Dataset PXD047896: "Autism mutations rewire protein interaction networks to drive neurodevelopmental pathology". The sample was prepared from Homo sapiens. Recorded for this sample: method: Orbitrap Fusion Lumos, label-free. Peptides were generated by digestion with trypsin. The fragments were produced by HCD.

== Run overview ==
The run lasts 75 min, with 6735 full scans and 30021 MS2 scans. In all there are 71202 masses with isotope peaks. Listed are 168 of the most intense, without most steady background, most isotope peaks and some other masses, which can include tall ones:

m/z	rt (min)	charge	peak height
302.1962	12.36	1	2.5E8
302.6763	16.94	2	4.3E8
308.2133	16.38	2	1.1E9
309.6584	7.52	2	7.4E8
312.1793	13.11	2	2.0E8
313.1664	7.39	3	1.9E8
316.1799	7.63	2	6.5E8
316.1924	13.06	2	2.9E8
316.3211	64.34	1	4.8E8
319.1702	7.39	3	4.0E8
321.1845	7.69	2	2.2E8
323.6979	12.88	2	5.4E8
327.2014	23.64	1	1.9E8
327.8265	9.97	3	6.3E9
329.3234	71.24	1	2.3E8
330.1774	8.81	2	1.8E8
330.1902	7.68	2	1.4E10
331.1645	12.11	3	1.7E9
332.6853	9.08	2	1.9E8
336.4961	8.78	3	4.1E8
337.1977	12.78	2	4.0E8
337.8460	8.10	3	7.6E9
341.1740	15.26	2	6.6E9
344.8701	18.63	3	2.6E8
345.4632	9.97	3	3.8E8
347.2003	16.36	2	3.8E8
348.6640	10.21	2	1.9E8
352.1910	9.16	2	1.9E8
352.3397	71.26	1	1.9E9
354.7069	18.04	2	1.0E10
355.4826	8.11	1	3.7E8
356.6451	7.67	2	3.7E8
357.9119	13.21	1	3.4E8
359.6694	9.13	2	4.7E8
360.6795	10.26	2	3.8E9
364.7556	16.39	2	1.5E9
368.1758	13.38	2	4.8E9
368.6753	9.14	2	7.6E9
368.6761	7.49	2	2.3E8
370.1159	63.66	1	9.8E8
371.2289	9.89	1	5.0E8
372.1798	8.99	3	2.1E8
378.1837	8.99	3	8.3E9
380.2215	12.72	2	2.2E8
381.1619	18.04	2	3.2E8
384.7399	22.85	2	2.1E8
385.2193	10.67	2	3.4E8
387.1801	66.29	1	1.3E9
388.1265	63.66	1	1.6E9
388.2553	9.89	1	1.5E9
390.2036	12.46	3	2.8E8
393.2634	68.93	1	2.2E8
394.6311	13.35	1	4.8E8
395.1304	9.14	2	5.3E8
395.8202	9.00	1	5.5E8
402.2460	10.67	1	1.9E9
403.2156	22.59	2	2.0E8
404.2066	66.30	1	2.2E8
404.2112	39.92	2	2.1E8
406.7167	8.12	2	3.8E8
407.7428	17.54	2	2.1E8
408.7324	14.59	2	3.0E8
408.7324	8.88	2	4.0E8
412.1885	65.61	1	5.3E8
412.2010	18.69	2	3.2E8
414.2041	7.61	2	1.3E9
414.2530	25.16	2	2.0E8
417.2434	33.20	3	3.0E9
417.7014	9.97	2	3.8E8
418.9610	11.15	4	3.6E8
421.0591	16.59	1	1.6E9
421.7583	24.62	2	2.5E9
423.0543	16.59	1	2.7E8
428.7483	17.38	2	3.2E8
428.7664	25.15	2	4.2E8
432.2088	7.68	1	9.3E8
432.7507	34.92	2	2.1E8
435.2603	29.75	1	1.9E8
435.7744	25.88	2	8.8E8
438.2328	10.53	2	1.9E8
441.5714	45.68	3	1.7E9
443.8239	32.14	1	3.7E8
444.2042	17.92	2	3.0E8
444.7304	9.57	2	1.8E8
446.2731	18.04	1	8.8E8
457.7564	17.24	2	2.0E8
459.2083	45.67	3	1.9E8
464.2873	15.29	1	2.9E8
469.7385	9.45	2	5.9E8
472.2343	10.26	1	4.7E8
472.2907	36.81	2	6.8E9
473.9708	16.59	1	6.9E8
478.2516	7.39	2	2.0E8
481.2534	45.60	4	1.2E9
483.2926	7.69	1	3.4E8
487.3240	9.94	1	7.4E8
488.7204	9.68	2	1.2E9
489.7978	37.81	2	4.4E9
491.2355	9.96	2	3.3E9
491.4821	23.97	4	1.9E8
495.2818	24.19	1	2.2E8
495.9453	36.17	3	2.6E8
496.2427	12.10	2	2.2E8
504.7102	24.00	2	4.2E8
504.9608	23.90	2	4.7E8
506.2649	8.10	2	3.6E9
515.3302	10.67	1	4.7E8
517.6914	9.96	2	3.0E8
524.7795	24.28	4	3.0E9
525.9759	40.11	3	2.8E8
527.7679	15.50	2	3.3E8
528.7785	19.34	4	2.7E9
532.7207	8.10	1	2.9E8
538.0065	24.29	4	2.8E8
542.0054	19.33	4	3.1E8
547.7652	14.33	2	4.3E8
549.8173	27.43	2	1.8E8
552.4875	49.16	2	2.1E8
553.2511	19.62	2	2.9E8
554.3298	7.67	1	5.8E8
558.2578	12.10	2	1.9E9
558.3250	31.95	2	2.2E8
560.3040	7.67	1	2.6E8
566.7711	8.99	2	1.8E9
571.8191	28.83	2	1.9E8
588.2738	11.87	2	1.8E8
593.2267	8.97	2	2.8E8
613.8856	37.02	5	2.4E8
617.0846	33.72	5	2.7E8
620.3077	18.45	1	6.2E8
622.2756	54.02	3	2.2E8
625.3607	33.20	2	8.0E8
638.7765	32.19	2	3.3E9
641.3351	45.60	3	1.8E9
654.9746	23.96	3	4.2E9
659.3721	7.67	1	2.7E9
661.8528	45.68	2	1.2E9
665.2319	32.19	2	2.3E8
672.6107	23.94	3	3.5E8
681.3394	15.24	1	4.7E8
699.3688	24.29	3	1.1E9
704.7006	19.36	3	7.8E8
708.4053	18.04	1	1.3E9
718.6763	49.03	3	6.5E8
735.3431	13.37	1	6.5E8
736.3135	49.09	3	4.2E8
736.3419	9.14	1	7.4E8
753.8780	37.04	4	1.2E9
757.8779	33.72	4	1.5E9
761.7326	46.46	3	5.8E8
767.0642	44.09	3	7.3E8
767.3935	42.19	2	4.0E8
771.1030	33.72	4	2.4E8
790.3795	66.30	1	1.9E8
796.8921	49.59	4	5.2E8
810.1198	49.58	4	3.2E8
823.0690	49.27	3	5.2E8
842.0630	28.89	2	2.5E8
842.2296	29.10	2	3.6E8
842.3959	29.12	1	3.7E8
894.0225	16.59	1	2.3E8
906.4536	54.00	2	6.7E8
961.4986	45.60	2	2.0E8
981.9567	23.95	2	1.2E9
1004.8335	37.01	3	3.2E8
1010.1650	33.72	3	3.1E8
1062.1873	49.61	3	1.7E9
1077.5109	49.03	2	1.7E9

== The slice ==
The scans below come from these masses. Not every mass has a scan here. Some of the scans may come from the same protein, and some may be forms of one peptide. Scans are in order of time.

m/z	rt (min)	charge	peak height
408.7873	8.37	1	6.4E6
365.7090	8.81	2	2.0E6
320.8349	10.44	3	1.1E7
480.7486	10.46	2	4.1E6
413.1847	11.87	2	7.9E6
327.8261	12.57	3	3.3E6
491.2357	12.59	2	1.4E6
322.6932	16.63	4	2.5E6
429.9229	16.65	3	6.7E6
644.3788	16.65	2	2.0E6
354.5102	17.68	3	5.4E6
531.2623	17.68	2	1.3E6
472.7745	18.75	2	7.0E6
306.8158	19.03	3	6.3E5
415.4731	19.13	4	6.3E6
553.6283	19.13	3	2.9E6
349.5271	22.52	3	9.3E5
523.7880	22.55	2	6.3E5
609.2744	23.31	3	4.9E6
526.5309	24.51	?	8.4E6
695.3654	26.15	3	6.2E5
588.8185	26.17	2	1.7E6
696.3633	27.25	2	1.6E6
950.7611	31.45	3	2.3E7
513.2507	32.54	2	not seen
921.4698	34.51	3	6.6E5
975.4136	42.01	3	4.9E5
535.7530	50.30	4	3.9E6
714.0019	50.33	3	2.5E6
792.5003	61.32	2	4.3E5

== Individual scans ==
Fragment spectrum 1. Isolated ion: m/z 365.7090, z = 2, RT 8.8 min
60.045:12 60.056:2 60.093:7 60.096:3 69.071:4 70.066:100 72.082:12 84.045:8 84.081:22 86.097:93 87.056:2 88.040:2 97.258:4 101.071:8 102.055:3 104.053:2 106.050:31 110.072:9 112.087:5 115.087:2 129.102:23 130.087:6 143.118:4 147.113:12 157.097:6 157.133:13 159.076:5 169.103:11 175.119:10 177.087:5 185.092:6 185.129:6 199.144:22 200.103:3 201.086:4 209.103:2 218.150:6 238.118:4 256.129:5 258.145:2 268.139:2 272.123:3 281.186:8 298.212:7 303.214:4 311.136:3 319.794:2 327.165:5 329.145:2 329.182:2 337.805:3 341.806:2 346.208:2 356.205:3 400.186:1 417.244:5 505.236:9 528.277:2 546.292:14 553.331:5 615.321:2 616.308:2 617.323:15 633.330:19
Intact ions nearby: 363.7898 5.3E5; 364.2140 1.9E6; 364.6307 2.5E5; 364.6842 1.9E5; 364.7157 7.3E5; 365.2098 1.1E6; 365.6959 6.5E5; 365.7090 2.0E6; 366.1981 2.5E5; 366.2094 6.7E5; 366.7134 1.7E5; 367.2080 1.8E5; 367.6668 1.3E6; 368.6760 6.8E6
Interpretation: IAEAQAK
Estimated probability: 0.95
Not ruled out: none
From: Arginine and glutamate-rich protein 1 (ARGLU1, Q9NWB6)
Ion assignments: {"86.097": "immonium L/I", "129.102": "y1-H2O", "84.081": "immonium K-NH3", "617.323": "y6", "546.292": "y5", "157.133": "a2", "147.113": "y1", "84.045": "immonium E-H2O", "101.071": "immonium Q", "218.150": "y2", "130.087": "y1-NH3", "185.129": "b2", "417.244": "y4", "272.123": "internal AEA", "102.055": "immonium E", "311.136": "internal EAQ-H2O", "346.208": "y3", "528.277": "y5-H2O", "329.145": "internal EAQ", "329.182": "y3-NH3"}

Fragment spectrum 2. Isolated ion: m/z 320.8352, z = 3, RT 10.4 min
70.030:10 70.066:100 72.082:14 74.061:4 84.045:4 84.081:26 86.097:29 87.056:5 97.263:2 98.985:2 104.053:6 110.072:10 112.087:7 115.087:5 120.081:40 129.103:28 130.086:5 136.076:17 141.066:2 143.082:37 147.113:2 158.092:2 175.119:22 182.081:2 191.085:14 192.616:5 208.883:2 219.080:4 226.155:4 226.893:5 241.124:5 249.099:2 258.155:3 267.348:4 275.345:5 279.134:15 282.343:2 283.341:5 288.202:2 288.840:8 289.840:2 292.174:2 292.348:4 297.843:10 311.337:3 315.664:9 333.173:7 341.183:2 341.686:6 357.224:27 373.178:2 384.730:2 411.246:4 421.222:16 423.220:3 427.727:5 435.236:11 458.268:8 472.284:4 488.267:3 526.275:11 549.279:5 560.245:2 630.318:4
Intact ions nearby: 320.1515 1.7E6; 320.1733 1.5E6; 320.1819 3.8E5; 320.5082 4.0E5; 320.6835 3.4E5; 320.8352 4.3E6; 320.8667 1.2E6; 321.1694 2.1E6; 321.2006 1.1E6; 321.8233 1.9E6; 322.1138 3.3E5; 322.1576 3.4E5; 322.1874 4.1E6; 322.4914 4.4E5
Interpretation: PKDANRPY
Estimated probability: 0.85
Not ruled out: none
From: CUGBP Elav-like family member 4 (CELF4, Q9BZC1) (or a close relative)
Ion assignments: {"70.066": "immonium P", "84.081": "immonium K-NH3", "136.076": "immonium Y", "279.134": "y2", "435.236": "y3", "112.087": "immonium R-NH3", "333.173": "b6-NH3^2+", "341.686": "b6^2+", "549.279": "y4", "87.056": "immonium N", "226.155": "b2", "423.220": "y7-H2O^2+", "341.183": "b3", "182.081": "y1"}

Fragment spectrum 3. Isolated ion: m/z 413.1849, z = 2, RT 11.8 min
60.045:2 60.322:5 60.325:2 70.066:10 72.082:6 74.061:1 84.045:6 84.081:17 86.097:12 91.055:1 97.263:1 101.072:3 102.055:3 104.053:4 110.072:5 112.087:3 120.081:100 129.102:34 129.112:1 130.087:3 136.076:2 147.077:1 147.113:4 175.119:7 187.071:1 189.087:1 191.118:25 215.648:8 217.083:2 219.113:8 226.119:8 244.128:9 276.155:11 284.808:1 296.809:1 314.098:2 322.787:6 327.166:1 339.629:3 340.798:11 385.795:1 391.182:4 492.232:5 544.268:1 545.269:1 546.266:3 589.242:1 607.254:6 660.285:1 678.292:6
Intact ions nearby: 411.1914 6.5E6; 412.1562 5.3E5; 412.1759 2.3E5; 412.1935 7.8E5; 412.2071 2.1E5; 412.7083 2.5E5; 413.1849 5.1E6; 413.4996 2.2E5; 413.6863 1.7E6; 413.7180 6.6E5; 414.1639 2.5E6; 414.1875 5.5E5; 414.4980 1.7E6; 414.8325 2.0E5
Interpretation: FADTDKE
Estimated probability: 0.85
Not ruled out: none
From: CUGBP Elav-like family member 4 (CELF4, Q9BZC1) (or a close relative)
Ion assignments: {"120.081": "immonium F", "191.118": "a2", "84.081": "immonium K-NH3", "276.155": "y2", "244.128": "internal DK", "219.113": "b2", "678.292": "y6", "84.045": "immonium E-H2O", "607.254": "y5", "492.232": "y4", "391.182": "y3", "102.055": "immonium E", "217.083": "internal DT", "187.071": "internal AD", "74.061": "immonium T", "589.242": "y5-H2O", "189.087": "internal DT-CO", "660.285": "y6-H2O"}

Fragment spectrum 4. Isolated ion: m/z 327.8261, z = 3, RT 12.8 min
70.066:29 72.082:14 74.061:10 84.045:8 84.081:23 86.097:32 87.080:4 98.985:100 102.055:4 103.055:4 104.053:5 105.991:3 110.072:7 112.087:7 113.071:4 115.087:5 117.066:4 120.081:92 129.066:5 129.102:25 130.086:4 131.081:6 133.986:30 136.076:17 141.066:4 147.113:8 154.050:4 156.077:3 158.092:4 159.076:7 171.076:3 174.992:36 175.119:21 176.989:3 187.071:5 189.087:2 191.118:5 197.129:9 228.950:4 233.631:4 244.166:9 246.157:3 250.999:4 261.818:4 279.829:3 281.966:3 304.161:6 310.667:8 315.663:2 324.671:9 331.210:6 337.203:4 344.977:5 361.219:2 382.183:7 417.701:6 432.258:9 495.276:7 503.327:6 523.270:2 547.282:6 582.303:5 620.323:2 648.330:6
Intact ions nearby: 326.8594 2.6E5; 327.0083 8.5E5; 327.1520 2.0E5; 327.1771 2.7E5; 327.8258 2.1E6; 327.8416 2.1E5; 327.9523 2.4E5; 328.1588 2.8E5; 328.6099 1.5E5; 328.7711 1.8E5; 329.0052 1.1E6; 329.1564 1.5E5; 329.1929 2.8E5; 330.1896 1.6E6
Compared with scan 3, the neutral mass is about 156.10 Da heavier. Moved by the same mass: that scan's y2 to 432.258 (y3 here), y3 to 547.282 (y4 here), y4 to 648.330 (y5 here).
Interpretation: FADTDKER
Estimated probability: 0.99
Not ruled out: none
From: CUGBP Elav-like family member 4 (CELF4, Q9BZC1) (or a close relative)
Ion assignments: {"120.081": "immonium F", "84.081": "immonium K-NH3", "175.119": "y1", "74.061": "immonium T", "324.671": "y5^2+", "432.258": "y3", "84.045": "immonium E-H2O", "382.183": "y6^2+", "112.087": "immonium R-NH3", "648.330": "y5", "417.701": "y7^2+", "547.282": "y4", "304.161": "y2", "191.118": "a2", "158.092": "y1-NH3", "102.055": "immonium E", "315.663": "y5-H2O^2+"}

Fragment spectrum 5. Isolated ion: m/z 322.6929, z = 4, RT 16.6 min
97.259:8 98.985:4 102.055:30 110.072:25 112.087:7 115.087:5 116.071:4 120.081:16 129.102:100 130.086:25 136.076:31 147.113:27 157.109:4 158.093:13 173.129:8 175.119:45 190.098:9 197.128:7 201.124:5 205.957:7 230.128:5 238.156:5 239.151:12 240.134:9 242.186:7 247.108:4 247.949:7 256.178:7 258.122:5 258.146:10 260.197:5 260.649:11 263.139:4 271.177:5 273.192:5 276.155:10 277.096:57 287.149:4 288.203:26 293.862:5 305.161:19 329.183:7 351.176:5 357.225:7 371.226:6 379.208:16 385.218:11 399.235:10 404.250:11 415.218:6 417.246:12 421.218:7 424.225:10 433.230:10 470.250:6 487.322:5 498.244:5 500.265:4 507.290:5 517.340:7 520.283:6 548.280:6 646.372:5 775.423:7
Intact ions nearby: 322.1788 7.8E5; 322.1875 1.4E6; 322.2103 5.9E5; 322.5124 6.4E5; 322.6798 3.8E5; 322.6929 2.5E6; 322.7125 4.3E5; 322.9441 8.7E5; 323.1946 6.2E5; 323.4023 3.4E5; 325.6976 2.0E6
Interpretation: IKATVEELKEK
Estimated probability: 0.99
Not ruled out: none
From: Luc7-like protein 3 (LUC7L3, O95232)
Ion assignments: {"129.102": "y1-H2O", "102.055": "immonium E", "147.113": "y1", "130.086": "y1-NH3", "379.208": "y6-H2O^2+", "404.250": "y3", "258.146": "y2-H2O", "276.155": "y2", "517.340": "y4", "775.423": "y6", "242.186": "b2", "646.372": "y5"}

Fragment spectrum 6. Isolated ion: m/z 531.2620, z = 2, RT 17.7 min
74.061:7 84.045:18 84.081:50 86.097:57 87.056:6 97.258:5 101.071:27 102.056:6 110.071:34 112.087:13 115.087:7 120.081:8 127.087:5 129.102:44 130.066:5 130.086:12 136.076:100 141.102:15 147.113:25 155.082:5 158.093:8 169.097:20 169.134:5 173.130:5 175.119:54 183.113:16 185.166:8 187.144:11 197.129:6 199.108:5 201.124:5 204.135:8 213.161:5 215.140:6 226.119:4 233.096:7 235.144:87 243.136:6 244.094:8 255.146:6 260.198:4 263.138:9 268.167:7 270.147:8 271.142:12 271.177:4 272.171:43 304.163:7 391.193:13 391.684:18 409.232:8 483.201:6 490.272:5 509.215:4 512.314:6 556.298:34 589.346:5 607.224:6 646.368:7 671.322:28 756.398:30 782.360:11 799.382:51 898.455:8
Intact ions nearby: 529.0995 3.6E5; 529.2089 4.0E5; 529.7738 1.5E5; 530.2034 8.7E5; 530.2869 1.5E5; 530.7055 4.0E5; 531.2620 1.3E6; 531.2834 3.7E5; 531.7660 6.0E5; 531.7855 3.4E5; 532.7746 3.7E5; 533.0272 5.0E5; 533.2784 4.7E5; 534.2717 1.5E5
Interpretation: YVQDFHPR
Estimated probability: 0.99
Not ruled out: none
From: Protein SCO2 homolog, mitochondrial (SCO2, O43819)
Ion assignments: {"136.076": "immonium Y", "235.144": "a2", "175.119": "y1", "799.382": "y6", "272.171": "y2", "110.071": "immonium H", "556.298": "y4", "671.322": "y5", "101.071": "immonium Q", "391.684": "y6-NH3^2+", "84.045": "immonium Q-NH3", "391.193": "b3", "112.087": "immonium R-NH3", "782.360": "y6-NH3", "263.138": "b2", "898.455": "y7", "409.232": "y3", "120.081": "immonium F", "158.093": "y1-NH3", "244.094": "internal QD", "255.146": "y2-NH3"}

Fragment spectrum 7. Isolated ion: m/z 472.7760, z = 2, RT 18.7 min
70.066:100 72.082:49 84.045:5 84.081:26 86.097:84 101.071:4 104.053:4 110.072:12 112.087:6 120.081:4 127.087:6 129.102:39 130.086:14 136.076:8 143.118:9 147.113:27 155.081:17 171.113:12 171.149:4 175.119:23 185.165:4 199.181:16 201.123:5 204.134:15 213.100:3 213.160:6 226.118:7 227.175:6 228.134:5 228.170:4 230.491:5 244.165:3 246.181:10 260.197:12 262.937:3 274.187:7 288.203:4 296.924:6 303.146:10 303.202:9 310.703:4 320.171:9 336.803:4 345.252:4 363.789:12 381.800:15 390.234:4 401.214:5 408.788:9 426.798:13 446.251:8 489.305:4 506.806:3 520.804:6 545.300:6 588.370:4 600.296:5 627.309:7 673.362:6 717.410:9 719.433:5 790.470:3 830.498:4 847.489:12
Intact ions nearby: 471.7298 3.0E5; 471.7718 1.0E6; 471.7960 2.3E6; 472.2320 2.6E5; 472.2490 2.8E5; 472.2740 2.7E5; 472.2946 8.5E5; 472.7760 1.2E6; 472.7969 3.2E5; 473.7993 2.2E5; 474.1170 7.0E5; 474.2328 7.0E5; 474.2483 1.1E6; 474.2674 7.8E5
Interpretation: PGASSSLVVK
Estimated probability: 0.99
Not ruled out: none
From: CUGBP Elav-like family member 4 (CELF4, Q9BZC1) (or a close relative)
Ion assignments: {"70.066": "immonium P", "86.097": "immonium L/I", "72.082": "immonium V", "129.102": "y1-H2O", "147.113": "y1", "84.081": "immonium K-NH3", "155.081": "b2", "130.086": "y1-NH3", "847.489": "y9", "246.181": "y2", "226.118": "b3", "127.087": "a2", "213.160": "internal LV", "600.296": "b7", "201.123": "internal SL", "719.433": "y7", "345.252": "y3", "228.170": "y2-H2O", "185.165": "internal LV-CO", "790.470": "y8"}

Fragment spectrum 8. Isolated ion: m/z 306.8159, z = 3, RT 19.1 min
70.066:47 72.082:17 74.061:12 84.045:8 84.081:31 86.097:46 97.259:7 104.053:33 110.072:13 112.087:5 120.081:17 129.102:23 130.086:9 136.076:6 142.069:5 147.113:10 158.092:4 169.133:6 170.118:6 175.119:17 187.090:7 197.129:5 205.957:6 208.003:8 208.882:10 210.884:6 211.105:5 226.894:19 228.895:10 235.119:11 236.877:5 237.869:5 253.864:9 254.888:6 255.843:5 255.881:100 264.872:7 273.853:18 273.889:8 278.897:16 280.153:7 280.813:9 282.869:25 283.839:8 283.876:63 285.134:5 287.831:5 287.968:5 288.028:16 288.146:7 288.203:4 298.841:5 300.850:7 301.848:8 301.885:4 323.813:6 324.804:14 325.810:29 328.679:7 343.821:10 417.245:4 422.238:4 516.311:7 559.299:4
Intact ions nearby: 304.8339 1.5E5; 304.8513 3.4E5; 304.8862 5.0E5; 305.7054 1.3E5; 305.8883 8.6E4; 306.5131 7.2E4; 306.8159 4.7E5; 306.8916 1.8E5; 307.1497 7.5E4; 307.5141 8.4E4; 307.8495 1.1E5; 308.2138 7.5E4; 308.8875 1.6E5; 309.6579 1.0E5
Interpretation: MMPHFQK
Estimated probability: 0.95
Not ruled out: none
From: Protein disulfide-isomerase A5 (PDIA5, Q14554)
Ion assignments: {"70.066": "immonium P", "104.053": "immonium M", "84.081": "immonium K-NH3", "129.102": "y1-H2O", "120.081": "immonium F", "110.072": "immonium H", "74.061": "y1^2+", "147.113": "y1", "130.086": "y1-NH3", "84.045": "immonium Q-NH3", "280.153": "y4^2+", "328.679": "y5^2+", "422.238": "y3", "559.299": "y4"}

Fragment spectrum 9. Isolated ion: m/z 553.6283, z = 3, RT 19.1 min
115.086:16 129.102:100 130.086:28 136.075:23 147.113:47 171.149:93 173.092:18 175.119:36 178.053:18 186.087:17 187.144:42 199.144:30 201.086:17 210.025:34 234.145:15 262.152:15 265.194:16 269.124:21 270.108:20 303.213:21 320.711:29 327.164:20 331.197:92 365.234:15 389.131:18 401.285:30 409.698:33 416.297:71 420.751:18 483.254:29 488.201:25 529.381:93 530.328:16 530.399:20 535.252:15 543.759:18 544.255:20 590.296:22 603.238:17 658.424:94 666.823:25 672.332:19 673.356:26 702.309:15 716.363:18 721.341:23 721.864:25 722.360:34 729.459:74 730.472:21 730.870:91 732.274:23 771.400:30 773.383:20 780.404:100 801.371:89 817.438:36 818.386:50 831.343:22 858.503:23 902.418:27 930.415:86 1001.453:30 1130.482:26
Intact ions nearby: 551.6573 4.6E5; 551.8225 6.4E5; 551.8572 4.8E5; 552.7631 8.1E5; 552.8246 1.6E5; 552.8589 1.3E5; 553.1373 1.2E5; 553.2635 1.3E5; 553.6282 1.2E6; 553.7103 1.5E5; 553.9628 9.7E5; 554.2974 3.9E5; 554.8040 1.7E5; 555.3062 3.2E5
Interpretation: VVDRDSEEAEIIRK
Estimated probability: 0.99
Not ruled out: none
From: Poly [ADP-ribose] polymerase 1 (PARP1, P09874)
Ion assignments: {"129.102": "y1-H2O", "780.404": "y13^2+", "658.424": "y5", "171.149": "a2", "529.381": "y4", "730.870": "y12^2+", "801.371": "b7", "930.415": "b8", "729.459": "y6", "416.297": "y3", "147.113": "y1", "722.360": "y12-NH3^2+", "1001.453": "b9", "199.144": "b2", "771.400": "y13-H2O^2+", "320.711": "y5-H2O^2+", "130.086": "y1-NH3", "902.418": "a8", "673.356": "y11^2+", "721.864": "y12-H2O^2+", "858.503": "y7", "303.213": "y2", "773.383": "a7", "672.332": "b6", "173.092": "internal EA-CO", "420.751": "y7-H2O^2+", "201.086": "internal EA", "265.194": "y4^2+", "365.234": "y6^2+"}

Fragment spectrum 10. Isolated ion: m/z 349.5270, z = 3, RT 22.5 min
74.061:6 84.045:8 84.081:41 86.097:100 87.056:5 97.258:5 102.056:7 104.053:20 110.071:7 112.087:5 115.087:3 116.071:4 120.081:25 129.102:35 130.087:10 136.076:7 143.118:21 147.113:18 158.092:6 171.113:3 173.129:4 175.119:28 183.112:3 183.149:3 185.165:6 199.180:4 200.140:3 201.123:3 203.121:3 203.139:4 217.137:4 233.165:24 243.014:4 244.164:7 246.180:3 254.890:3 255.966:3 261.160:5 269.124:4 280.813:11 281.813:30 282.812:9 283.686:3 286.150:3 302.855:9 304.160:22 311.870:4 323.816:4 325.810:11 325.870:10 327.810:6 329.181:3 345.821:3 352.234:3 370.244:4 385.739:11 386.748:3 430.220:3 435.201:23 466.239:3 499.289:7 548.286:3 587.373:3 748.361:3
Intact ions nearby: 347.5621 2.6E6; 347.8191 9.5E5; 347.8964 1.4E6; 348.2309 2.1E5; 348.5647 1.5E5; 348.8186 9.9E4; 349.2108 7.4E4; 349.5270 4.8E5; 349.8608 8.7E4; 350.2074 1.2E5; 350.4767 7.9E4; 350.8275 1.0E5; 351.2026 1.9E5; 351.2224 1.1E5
Interpretation: GLKAELMER
Estimated probability: 0.99
Not ruled out: none
From: Heterogeneous nuclear ribonucleoprotein U (HNRNPU, Q00839)
Ion assignments: {"86.097": "immonium L/I", "84.081": "immonium K-NH3", "175.119": "y1", "435.201": "y3", "304.160": "y2", "143.118": "a2", "104.053": "immonium M", "84.045": "immonium E-H2O", "499.289": "b5", "102.056": "immonium E", "158.092": "y1-NH3", "112.087": "immonium R-NH3", "370.244": "b4", "548.286": "y4", "352.234": "b4-H2O", "329.181": "internal KAE", "286.150": "y2-H2O", "748.361": "y6", "171.113": "b2", "430.220": "y7-NH3^2+"}

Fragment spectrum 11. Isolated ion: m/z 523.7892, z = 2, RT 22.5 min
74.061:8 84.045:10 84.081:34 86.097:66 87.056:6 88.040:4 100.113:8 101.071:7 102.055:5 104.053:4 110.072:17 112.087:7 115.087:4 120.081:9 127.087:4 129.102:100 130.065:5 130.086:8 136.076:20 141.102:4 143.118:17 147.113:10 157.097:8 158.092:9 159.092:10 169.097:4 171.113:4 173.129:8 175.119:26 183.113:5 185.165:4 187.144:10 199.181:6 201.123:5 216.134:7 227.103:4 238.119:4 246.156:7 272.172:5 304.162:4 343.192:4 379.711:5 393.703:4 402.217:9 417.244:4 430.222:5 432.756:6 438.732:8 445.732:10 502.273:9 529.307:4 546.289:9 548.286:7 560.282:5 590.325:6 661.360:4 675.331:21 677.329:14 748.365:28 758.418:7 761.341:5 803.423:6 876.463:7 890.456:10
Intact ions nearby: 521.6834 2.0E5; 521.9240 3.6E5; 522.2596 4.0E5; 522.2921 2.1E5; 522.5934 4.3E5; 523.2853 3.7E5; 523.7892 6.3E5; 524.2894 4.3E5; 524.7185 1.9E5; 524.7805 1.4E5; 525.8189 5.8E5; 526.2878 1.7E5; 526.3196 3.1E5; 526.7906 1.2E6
The same neutral mass as scan 10, at another charge and at about the same time. The peaks in common include that scan's b2, y1, y2, y4 and y6.
Interpretation: GLKAELMER
Estimated probability: 0.99
Not ruled out: none
From: Heterogeneous nuclear ribonucleoprotein U (HNRNPU, Q00839)
Ion assignments: {"86.097": "immonium L/I", "84.081": "immonium K-NH3", "748.365": "y6", "175.119": "y1", "143.118": "a2", "677.329": "y5", "84.045": "immonium E-H2O", "158.092": "y1-NH3", "438.732": "y7^2+", "876.463": "y7", "112.087": "immonium R-NH3", "548.286": "y4", "102.055": "immonium E", "430.222": "y7-NH3^2+", "104.053": "immonium M", "171.113": "b2", "304.162": "y2"}

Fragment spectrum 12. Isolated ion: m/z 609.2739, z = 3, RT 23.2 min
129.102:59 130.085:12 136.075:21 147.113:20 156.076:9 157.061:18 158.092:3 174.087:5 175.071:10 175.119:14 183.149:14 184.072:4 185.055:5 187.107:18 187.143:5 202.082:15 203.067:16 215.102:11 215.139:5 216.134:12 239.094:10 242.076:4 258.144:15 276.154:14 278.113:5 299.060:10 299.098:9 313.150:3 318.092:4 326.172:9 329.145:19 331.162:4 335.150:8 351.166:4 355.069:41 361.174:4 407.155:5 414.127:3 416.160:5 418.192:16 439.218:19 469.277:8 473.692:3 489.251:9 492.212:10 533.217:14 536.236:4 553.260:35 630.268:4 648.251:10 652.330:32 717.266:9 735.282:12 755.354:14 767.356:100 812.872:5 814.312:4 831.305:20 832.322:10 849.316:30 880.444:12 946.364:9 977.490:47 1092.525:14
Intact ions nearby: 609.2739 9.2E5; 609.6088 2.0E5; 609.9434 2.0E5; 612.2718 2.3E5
Interpretation: GGSDDSSKDPIDVNYEK
Estimated probability: 0.99
Not ruled out: none
From: Poly [ADP-ribose] polymerase 1 (PARP1, P09874)
Ion assignments: {"767.356": "y6", "129.102": "y1-H2O", "977.490": "y8", "553.260": "y4", "652.330": "y5", "849.316": "b9", "136.075": "immonium Y", "147.113": "y1", "831.305": "b9-H2O", "439.218": "y3", "329.145": "internal DVN", "187.107": "internal DV-CO", "157.061": "internal SS-H2O", "203.067": "internal SD", "418.192": "internal DSSK", "258.144": "y2-H2O", "202.082": "b3", "755.354": "y13^2+", "1092.525": "y9", "276.154": "y2", "216.134": "internal SK", "880.444": "y7", "130.085": "y1-NH3", "215.102": "internal DV", "492.212": "internal DVNY", "175.071": "internal SS", "489.251": "y8^2+", "299.098": "b4-H2O", "946.364": "b10", "326.172": "internal DPI", "717.266": "b8-NH3", "407.155": "internal NYE", "185.055": "internal SD-H2O", "278.113": "internal NY", "174.087": "a3", "812.872": "y14^2+", "416.160": "b9-H2O^2+", "184.072": "b3-H2O", "331.162": "internal SKD", "536.236": "y4-NH3", "318.092": "internal SDD", "473.692": "b10^2+", "313.150": "internal SKD-H2O", "414.127": "b5-H2O"}

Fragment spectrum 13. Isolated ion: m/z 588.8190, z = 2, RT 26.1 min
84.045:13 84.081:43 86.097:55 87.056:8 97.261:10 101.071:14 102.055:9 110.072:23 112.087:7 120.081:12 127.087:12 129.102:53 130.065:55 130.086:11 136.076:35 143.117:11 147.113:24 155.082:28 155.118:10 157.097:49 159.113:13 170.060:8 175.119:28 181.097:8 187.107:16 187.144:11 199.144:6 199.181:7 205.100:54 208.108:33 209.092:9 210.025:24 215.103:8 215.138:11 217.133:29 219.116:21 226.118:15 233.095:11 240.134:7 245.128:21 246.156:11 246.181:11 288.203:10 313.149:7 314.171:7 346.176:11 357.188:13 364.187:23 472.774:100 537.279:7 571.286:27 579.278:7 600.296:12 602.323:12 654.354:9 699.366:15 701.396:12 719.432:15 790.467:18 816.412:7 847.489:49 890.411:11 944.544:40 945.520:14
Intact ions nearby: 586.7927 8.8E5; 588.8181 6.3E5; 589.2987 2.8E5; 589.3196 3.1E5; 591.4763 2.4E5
Against scan 7, the neutral mass is about 232.09 Da heavier. Shared peaks include scan 7's y1, y2, y7, y8 and y9.
Interpretation: TMPGASSSLVVK
Estimated probability: 0.99
Not ruled out: none
From: CUGBP Elav-like family member 4 (CELF4, Q9BZC1) (or a close relative)
Ion assignments: {"472.774": "y10^2+", "86.097": "immonium L/I", "205.100": "a2", "129.102": "y1-H2O", "847.489": "y9", "84.081": "immonium K-NH3", "944.544": "y10", "147.113": "y1", "790.467": "y8", "226.118": "internal PGA", "719.432": "y7", "130.086": "y1-NH3", "246.181": "y2", "233.095": "b2", "313.149": "internal PGAS"}

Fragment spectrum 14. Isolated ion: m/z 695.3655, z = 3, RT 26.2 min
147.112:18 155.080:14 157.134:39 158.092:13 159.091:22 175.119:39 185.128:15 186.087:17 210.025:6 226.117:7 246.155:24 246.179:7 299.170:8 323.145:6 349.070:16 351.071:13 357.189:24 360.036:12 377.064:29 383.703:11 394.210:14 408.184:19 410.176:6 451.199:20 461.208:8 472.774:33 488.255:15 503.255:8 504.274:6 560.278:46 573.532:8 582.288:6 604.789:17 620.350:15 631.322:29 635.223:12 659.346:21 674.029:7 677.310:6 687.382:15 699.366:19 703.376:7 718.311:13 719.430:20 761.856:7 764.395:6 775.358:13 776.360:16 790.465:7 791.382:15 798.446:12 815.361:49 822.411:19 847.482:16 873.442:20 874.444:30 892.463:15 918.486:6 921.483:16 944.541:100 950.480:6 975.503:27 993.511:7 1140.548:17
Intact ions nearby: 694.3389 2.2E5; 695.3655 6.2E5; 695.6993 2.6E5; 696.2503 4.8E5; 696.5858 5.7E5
Against scan 13, this peptide measures about 907.45 Da heavier. The two peak together, so the shorter may have broken off the longer in the ion source. The peaks in common include that scan's y1, y2, y7, y8, y9, y10 and y10^2+. Shifted by that mass: that scan's b2 to 1140.548 (b11 here).
Interpretation: AINALHGSQTM(+15.99)PGASSSLVVK
Estimated probability: 0.99
Not ruled out: none
From: CUGBP Elav-like family member 4 (CELF4, Q9BZC1)
Ion assignments: {"944.541": "y10", "157.134": "a2", "472.774": "y10^2+", "874.444": "b9-H2O", "975.503": "b10-H2O", "719.430": "y7", "147.112": "y1", "1140.548": "b11", "847.482": "y9", "620.350": "b6", "488.255": "b10-H2O^2+", "892.463": "b9", "185.128": "b2", "299.170": "b3", "246.179": "y2", "790.465": "y8", "674.029": "parent-CH4SO^3+", "761.856": "b16-NH3^2+", "993.511": "b10", "226.117": "internal PGA", "918.486": "y19-CH4SO^2+", "950.480": "y19^2+", "410.176": "internal HGSQ", "764.395": "b8"}

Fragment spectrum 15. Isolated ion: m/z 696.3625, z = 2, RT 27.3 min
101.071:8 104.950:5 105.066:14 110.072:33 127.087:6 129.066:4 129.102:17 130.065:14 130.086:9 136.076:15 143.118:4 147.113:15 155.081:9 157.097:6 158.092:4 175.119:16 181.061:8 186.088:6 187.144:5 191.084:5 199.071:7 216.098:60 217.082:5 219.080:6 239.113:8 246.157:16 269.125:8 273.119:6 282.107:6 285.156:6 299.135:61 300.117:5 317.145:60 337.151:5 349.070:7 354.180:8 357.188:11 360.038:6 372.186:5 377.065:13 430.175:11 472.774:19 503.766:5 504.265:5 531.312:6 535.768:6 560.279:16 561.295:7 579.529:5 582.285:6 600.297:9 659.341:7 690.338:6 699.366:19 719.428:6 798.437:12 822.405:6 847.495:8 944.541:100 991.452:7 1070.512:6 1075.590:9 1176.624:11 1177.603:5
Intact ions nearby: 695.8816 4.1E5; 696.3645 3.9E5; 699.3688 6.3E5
Relative to scan 13, this peptide measures about 215.09 Da heavier. Shared peaks include scan 13's y1, y7, y9, y10 and y10^2+.
Interpretation: SQTMPGASSSLVVK
Estimated probability: 0.90
Not ruled out: none
From: CUGBP Elav-like family member 4 (CELF4, Q9BZC1) (or a close relative)
Ion assignments: {"944.541": "y10", "299.135": "b3-H2O", "216.098": "b2", "317.145": "b3", "472.774": "y10^2+", "129.102": "y1-H2O", "147.113": "y1", "430.175": "b4-H2O", "1176.624": "y12", "155.081": "internal PG", "1075.590": "y11", "130.086": "y1-NH3", "847.495": "y9", "101.071": "immonium Q", "199.071": "b2-NH3", "719.428": "y7", "127.087": "internal PG-CO", "300.117": "b3-NH3", "129.066": "internal GA"}

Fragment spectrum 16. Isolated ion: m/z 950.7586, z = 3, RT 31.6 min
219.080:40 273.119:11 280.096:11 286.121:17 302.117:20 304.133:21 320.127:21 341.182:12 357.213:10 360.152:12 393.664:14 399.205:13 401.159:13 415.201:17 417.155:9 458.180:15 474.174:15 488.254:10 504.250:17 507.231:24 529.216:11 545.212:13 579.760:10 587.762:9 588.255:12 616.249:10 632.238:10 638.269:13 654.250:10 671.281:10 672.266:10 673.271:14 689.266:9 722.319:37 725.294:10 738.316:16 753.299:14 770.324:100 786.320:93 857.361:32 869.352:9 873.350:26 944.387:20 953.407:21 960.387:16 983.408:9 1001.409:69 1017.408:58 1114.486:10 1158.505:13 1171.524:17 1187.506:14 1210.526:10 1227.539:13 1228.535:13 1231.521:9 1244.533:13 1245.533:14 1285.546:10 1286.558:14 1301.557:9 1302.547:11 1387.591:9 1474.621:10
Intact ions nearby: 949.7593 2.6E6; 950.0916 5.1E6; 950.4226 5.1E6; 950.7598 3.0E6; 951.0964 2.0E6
Interpretation: no confident match

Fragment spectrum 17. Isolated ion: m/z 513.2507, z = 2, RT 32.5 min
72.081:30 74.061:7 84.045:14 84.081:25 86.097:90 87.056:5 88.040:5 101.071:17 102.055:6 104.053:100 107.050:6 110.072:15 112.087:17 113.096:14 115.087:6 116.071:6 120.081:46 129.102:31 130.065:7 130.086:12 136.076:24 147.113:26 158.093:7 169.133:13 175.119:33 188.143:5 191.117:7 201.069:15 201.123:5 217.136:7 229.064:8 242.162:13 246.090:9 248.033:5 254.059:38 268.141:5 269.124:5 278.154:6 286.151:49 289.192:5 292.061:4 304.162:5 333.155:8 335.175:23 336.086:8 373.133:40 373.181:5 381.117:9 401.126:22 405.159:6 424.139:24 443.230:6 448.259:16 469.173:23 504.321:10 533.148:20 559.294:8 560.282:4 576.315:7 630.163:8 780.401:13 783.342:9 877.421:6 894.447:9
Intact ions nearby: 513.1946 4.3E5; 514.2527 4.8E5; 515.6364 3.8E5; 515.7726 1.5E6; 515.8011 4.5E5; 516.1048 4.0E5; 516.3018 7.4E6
Interpretation: MNGFQIGMK
Estimated probability: 0.99
Not ruled out: none
From: CUGBP Elav-like family member 4 (CELF4, Q9BZC1) (or a close relative)
Ion assignments: {"104.053": "immonium M", "86.097": "immonium L/I", "120.081": "immonium F", "129.102": "y1-H2O", "147.113": "y1", "84.081": "immonium K-NH3", "335.175": "y3", "101.071": "immonium Q", "448.259": "y4", "84.045": "immonium Q-NH3", "780.401": "y7", "130.086": "y1-NH3", "246.090": "b2", "894.447": "y8", "229.064": "b2-NH3", "559.294": "y5-NH3", "333.155": "internal GFQ", "576.315": "y5", "278.154": "y2", "877.421": "y8-NH3", "87.056": "immonium N"}

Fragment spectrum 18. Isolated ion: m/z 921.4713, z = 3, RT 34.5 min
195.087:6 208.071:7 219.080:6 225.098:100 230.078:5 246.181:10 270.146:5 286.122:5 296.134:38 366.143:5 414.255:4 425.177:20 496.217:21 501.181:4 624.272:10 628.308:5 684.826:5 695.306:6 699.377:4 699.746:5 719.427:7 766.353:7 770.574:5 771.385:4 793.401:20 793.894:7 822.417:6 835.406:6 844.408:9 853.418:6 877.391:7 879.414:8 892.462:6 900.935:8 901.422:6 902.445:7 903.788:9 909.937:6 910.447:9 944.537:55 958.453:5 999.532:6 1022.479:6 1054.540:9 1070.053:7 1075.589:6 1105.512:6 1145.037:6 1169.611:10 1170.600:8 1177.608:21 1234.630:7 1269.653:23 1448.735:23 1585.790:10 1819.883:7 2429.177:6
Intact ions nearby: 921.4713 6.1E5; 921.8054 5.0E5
Against scan 15, this peptide measures about 1370.68 Da heavier. Shared peaks include that scan's y7, y10 and y11.
Interpretation: SHAEAQAAINALHGSQTMPGASSSLVVK
Estimated probability: 0.99
Not ruled out: none
From: CUGBP Elav-like family member 4 (CELF4, Q9BZC1)
Ion assignments: {"225.098": "b2", "944.537": "y10", "296.134": "b3", "1269.653": "y26^2+", "1448.735": "y15", "1177.608": "b12", "496.217": "b5", "425.177": "b4", "793.401": "y16^2+", "1169.611": "y24^2+", "246.181": "y2", "624.272": "b6", "1585.790": "y16", "844.408": "b17^2+", "879.414": "b9", "900.935": "b18-H2O^2+", "719.427": "y7", "766.353": "b8", "1070.053": "y22^2+", "793.894": "b16^2+", "909.937": "b18^2+", "195.087": "internal HG", "1022.479": "b21^2+", "835.406": "b17-H2O^2+", "695.306": "b7", "901.422": "b18-NH3^2+", "1075.589": "y11", "286.122": "internal MPG", "958.453": "b19^2+"}

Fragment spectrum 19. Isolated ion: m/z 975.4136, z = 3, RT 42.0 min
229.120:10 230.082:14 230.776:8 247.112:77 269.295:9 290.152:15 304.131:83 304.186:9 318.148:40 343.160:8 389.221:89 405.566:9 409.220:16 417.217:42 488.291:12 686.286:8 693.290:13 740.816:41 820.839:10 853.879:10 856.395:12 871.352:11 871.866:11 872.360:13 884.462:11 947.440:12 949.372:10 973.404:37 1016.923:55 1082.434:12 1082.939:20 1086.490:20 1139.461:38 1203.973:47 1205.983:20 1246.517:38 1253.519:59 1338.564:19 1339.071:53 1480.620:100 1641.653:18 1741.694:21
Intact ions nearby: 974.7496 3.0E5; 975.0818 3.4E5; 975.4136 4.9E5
Interpretation: VM(+15.99)GIVENMSGFTC(+57.02)PHC(+57.02)TEC(+57.02)TSVFSR selected as M+2
Estimated probability: 0.90
Not ruled out: none
From: Cytosolic Fe-S cluster assembly factor NUBP2 (NUBP2, Q9Y5Y2)
Ion assignments: {"1480.620": "y12", "389.221": "a4", "304.131": "b3", "247.112": "b2", "1253.519": "y21^2+", "1016.923": "y17^2+", "1339.071": "y23^2+ isotope", "1203.973": "y20^2+", "417.217": "b4", "740.816": "y12^2+", "318.148": "internal M(+15.99)GI", "1246.517": "y10", "1139.461": "y19^2+", "973.404": "y16^2+", "1741.694": "y14", "1086.490": "y9", "1082.939": "y18^2+ isotope", "1338.564": "y23^2+", "409.220": "y3", "1082.434": "y18^2+", "856.395": "y7", "871.352": "y14^2+", "820.839": "y13^2+", "343.160": "internal VEN"}

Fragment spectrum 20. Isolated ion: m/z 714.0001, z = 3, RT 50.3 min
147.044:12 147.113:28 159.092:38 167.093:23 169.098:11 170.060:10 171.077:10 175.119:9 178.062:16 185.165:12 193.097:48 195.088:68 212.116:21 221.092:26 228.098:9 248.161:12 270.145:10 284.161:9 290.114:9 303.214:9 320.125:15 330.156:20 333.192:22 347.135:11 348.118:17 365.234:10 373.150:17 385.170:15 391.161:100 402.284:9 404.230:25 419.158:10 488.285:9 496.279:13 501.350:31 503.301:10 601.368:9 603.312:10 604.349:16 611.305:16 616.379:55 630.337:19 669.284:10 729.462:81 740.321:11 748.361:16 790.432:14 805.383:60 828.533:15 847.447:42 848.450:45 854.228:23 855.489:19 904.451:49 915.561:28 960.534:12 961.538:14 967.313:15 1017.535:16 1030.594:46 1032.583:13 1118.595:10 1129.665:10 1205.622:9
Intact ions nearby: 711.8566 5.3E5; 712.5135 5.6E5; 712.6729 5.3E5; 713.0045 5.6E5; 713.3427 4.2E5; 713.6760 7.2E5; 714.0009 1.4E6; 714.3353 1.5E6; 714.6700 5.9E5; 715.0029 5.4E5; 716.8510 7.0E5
Interpretation: GHYTEGAELVDSVLDVVRK plus an iron(III) ion in place of three protons (+52.911 Da), site not determined
Estimated probability: 0.90
Not ruled out: none
From: Tubulin beta chain (TUBB, P07437) (or a close relative)
Ion assignments: {"729.462": "y6", "195.088": "b2", "616.379": "y5", "1030.594": "y9", "501.350": "y4", "147.113": "y1", "915.561": "y8", "167.093": "a2", "330.156": "a3", "828.533": "y7", "365.234": "y6^2+", "1129.665": "y10", "303.214": "y2", "402.284": "y3"}

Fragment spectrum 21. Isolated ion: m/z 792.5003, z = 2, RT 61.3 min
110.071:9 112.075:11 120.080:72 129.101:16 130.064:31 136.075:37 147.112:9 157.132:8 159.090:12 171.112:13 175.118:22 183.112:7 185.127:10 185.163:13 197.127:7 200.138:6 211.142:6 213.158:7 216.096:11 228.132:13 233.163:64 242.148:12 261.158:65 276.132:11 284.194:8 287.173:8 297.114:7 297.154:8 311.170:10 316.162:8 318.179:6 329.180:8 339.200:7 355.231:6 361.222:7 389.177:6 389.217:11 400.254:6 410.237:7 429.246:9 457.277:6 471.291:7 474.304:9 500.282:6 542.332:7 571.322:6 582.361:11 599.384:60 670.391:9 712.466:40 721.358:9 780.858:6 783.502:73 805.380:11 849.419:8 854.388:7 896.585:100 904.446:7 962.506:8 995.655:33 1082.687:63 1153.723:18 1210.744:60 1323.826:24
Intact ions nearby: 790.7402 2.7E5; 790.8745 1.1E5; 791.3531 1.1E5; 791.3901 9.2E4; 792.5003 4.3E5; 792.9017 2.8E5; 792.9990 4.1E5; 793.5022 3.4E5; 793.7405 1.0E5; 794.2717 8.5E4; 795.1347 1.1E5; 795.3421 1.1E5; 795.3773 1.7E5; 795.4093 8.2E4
Interpretation: FLLGASVLALPLLTR
Estimated probability: 0.99
Not ruled out: none
From: Protein-S-isoprenylcysteine O-methyltransferase (ICMT, O60725)
Ion assignments: {"896.585": "y8", "783.502": "y7", "120.080": "immonium F", "261.158": "b2", "233.163": "a2", "1082.687": "y10", "1210.744": "y12", "599.384": "y5", "712.466": "y6", "995.655": "y9", "1323.826": "y13", "175.118": "y1", "1153.723": "y11", "171.112": "internal LG", "185.163": "internal VL-CO", "242.148": "internal LGA", "216.096": "internal GAS", "582.361": "y5-NH3", "185.127": "internal LA", "670.391": "b7-H2O", "284.194": "internal LLG", "329.180": "internal LGAS", "157.132": "internal LA-CO", "213.158": "internal VL", "571.322": "b6-H2O", "355.231": "internal LLGA", "211.142": "internal LP"}

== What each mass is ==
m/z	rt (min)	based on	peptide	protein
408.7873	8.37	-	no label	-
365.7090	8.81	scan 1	IAEAQAK	ARGLU1
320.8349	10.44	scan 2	PKDANRPY	CELF4 (or a close relative)
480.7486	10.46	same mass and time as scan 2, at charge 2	PKDANRPY	CELF4 (or a close relative)
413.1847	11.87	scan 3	FADTDKE	CELF4 (or a close relative)
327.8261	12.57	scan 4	FADTDKER	CELF4 (or a close relative)
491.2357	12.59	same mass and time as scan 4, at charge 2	FADTDKER	CELF4 (or a close relative)
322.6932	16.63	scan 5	IKATVEELKEK	LUC7L3
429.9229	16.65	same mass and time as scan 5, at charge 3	IKATVEELKEK	LUC7L3
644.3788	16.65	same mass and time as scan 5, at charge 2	IKATVEELKEK	LUC7L3
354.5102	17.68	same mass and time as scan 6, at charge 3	YVQDFHPR	SCO2
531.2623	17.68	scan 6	YVQDFHPR	SCO2
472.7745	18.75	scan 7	PGASSSLVVK	CELF4 (or a close relative)
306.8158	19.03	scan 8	MMPHFQK	PDIA5
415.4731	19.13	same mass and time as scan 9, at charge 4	VVDRDSEEAEIIRK	PARP1
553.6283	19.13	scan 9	VVDRDSEEAEIIRK	PARP1
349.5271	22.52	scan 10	GLKAELMER	HNRNPU
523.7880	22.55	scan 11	GLKAELMER	HNRNPU
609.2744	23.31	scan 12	GGSDDSSKDPIDVNYEK	PARP1
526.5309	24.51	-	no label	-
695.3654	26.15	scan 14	AINALHGSQTM(+15.99)PGASSSLVVK	CELF4
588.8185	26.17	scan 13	TMPGASSSLVVK	CELF4 (or a close relative)
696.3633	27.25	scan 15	SQTMPGASSSLVVK	CELF4 (or a close relative)
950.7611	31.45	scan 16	no label	-
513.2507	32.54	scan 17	MNGFQIGMK	CELF4 (or a close relative)
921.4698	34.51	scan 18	SHAEAQAAINALHGSQTMPGASSSLVVK	CELF4
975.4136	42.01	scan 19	VM(+15.99)GIVENMSGFTC(+57.02)PHC(+57.02)TEC(+57.02)TSVFSR selected as M+2	NUBP2
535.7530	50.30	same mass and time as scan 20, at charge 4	GHYTEGAELVDSVLDVVRK with an iron(III) ion in place of three protons (+52.911 Da) (unlocalised)	TUBB (or a close relative)
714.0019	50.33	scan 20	GHYTEGAELVDSVLDVVRK and an iron(III) ion in place of three protons (+52.911 Da), position not fixed by the fragments	TUBB (or a close relative)
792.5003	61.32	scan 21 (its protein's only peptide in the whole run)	FLLGASVLALPLLTR	ICMT (rests on one peptide)

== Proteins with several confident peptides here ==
- Scans 2, 3, 4, 7, 13, 14, 15, 17 and 18: 9 peptides of CUGBP Elav-like family member 4 (CELF4, Q9BZC1). These scans cover residues 201-236, 462-470 and 479-486 of its 486 residues. 7 of the peptides could also come from a close relative.
- Scans 9 and 12: 2 peptides of Poly [ADP-ribose] polymerase 1 (PARP1, P09874). These scans cover residues 780-796 and 803-816 of its 1014 residues.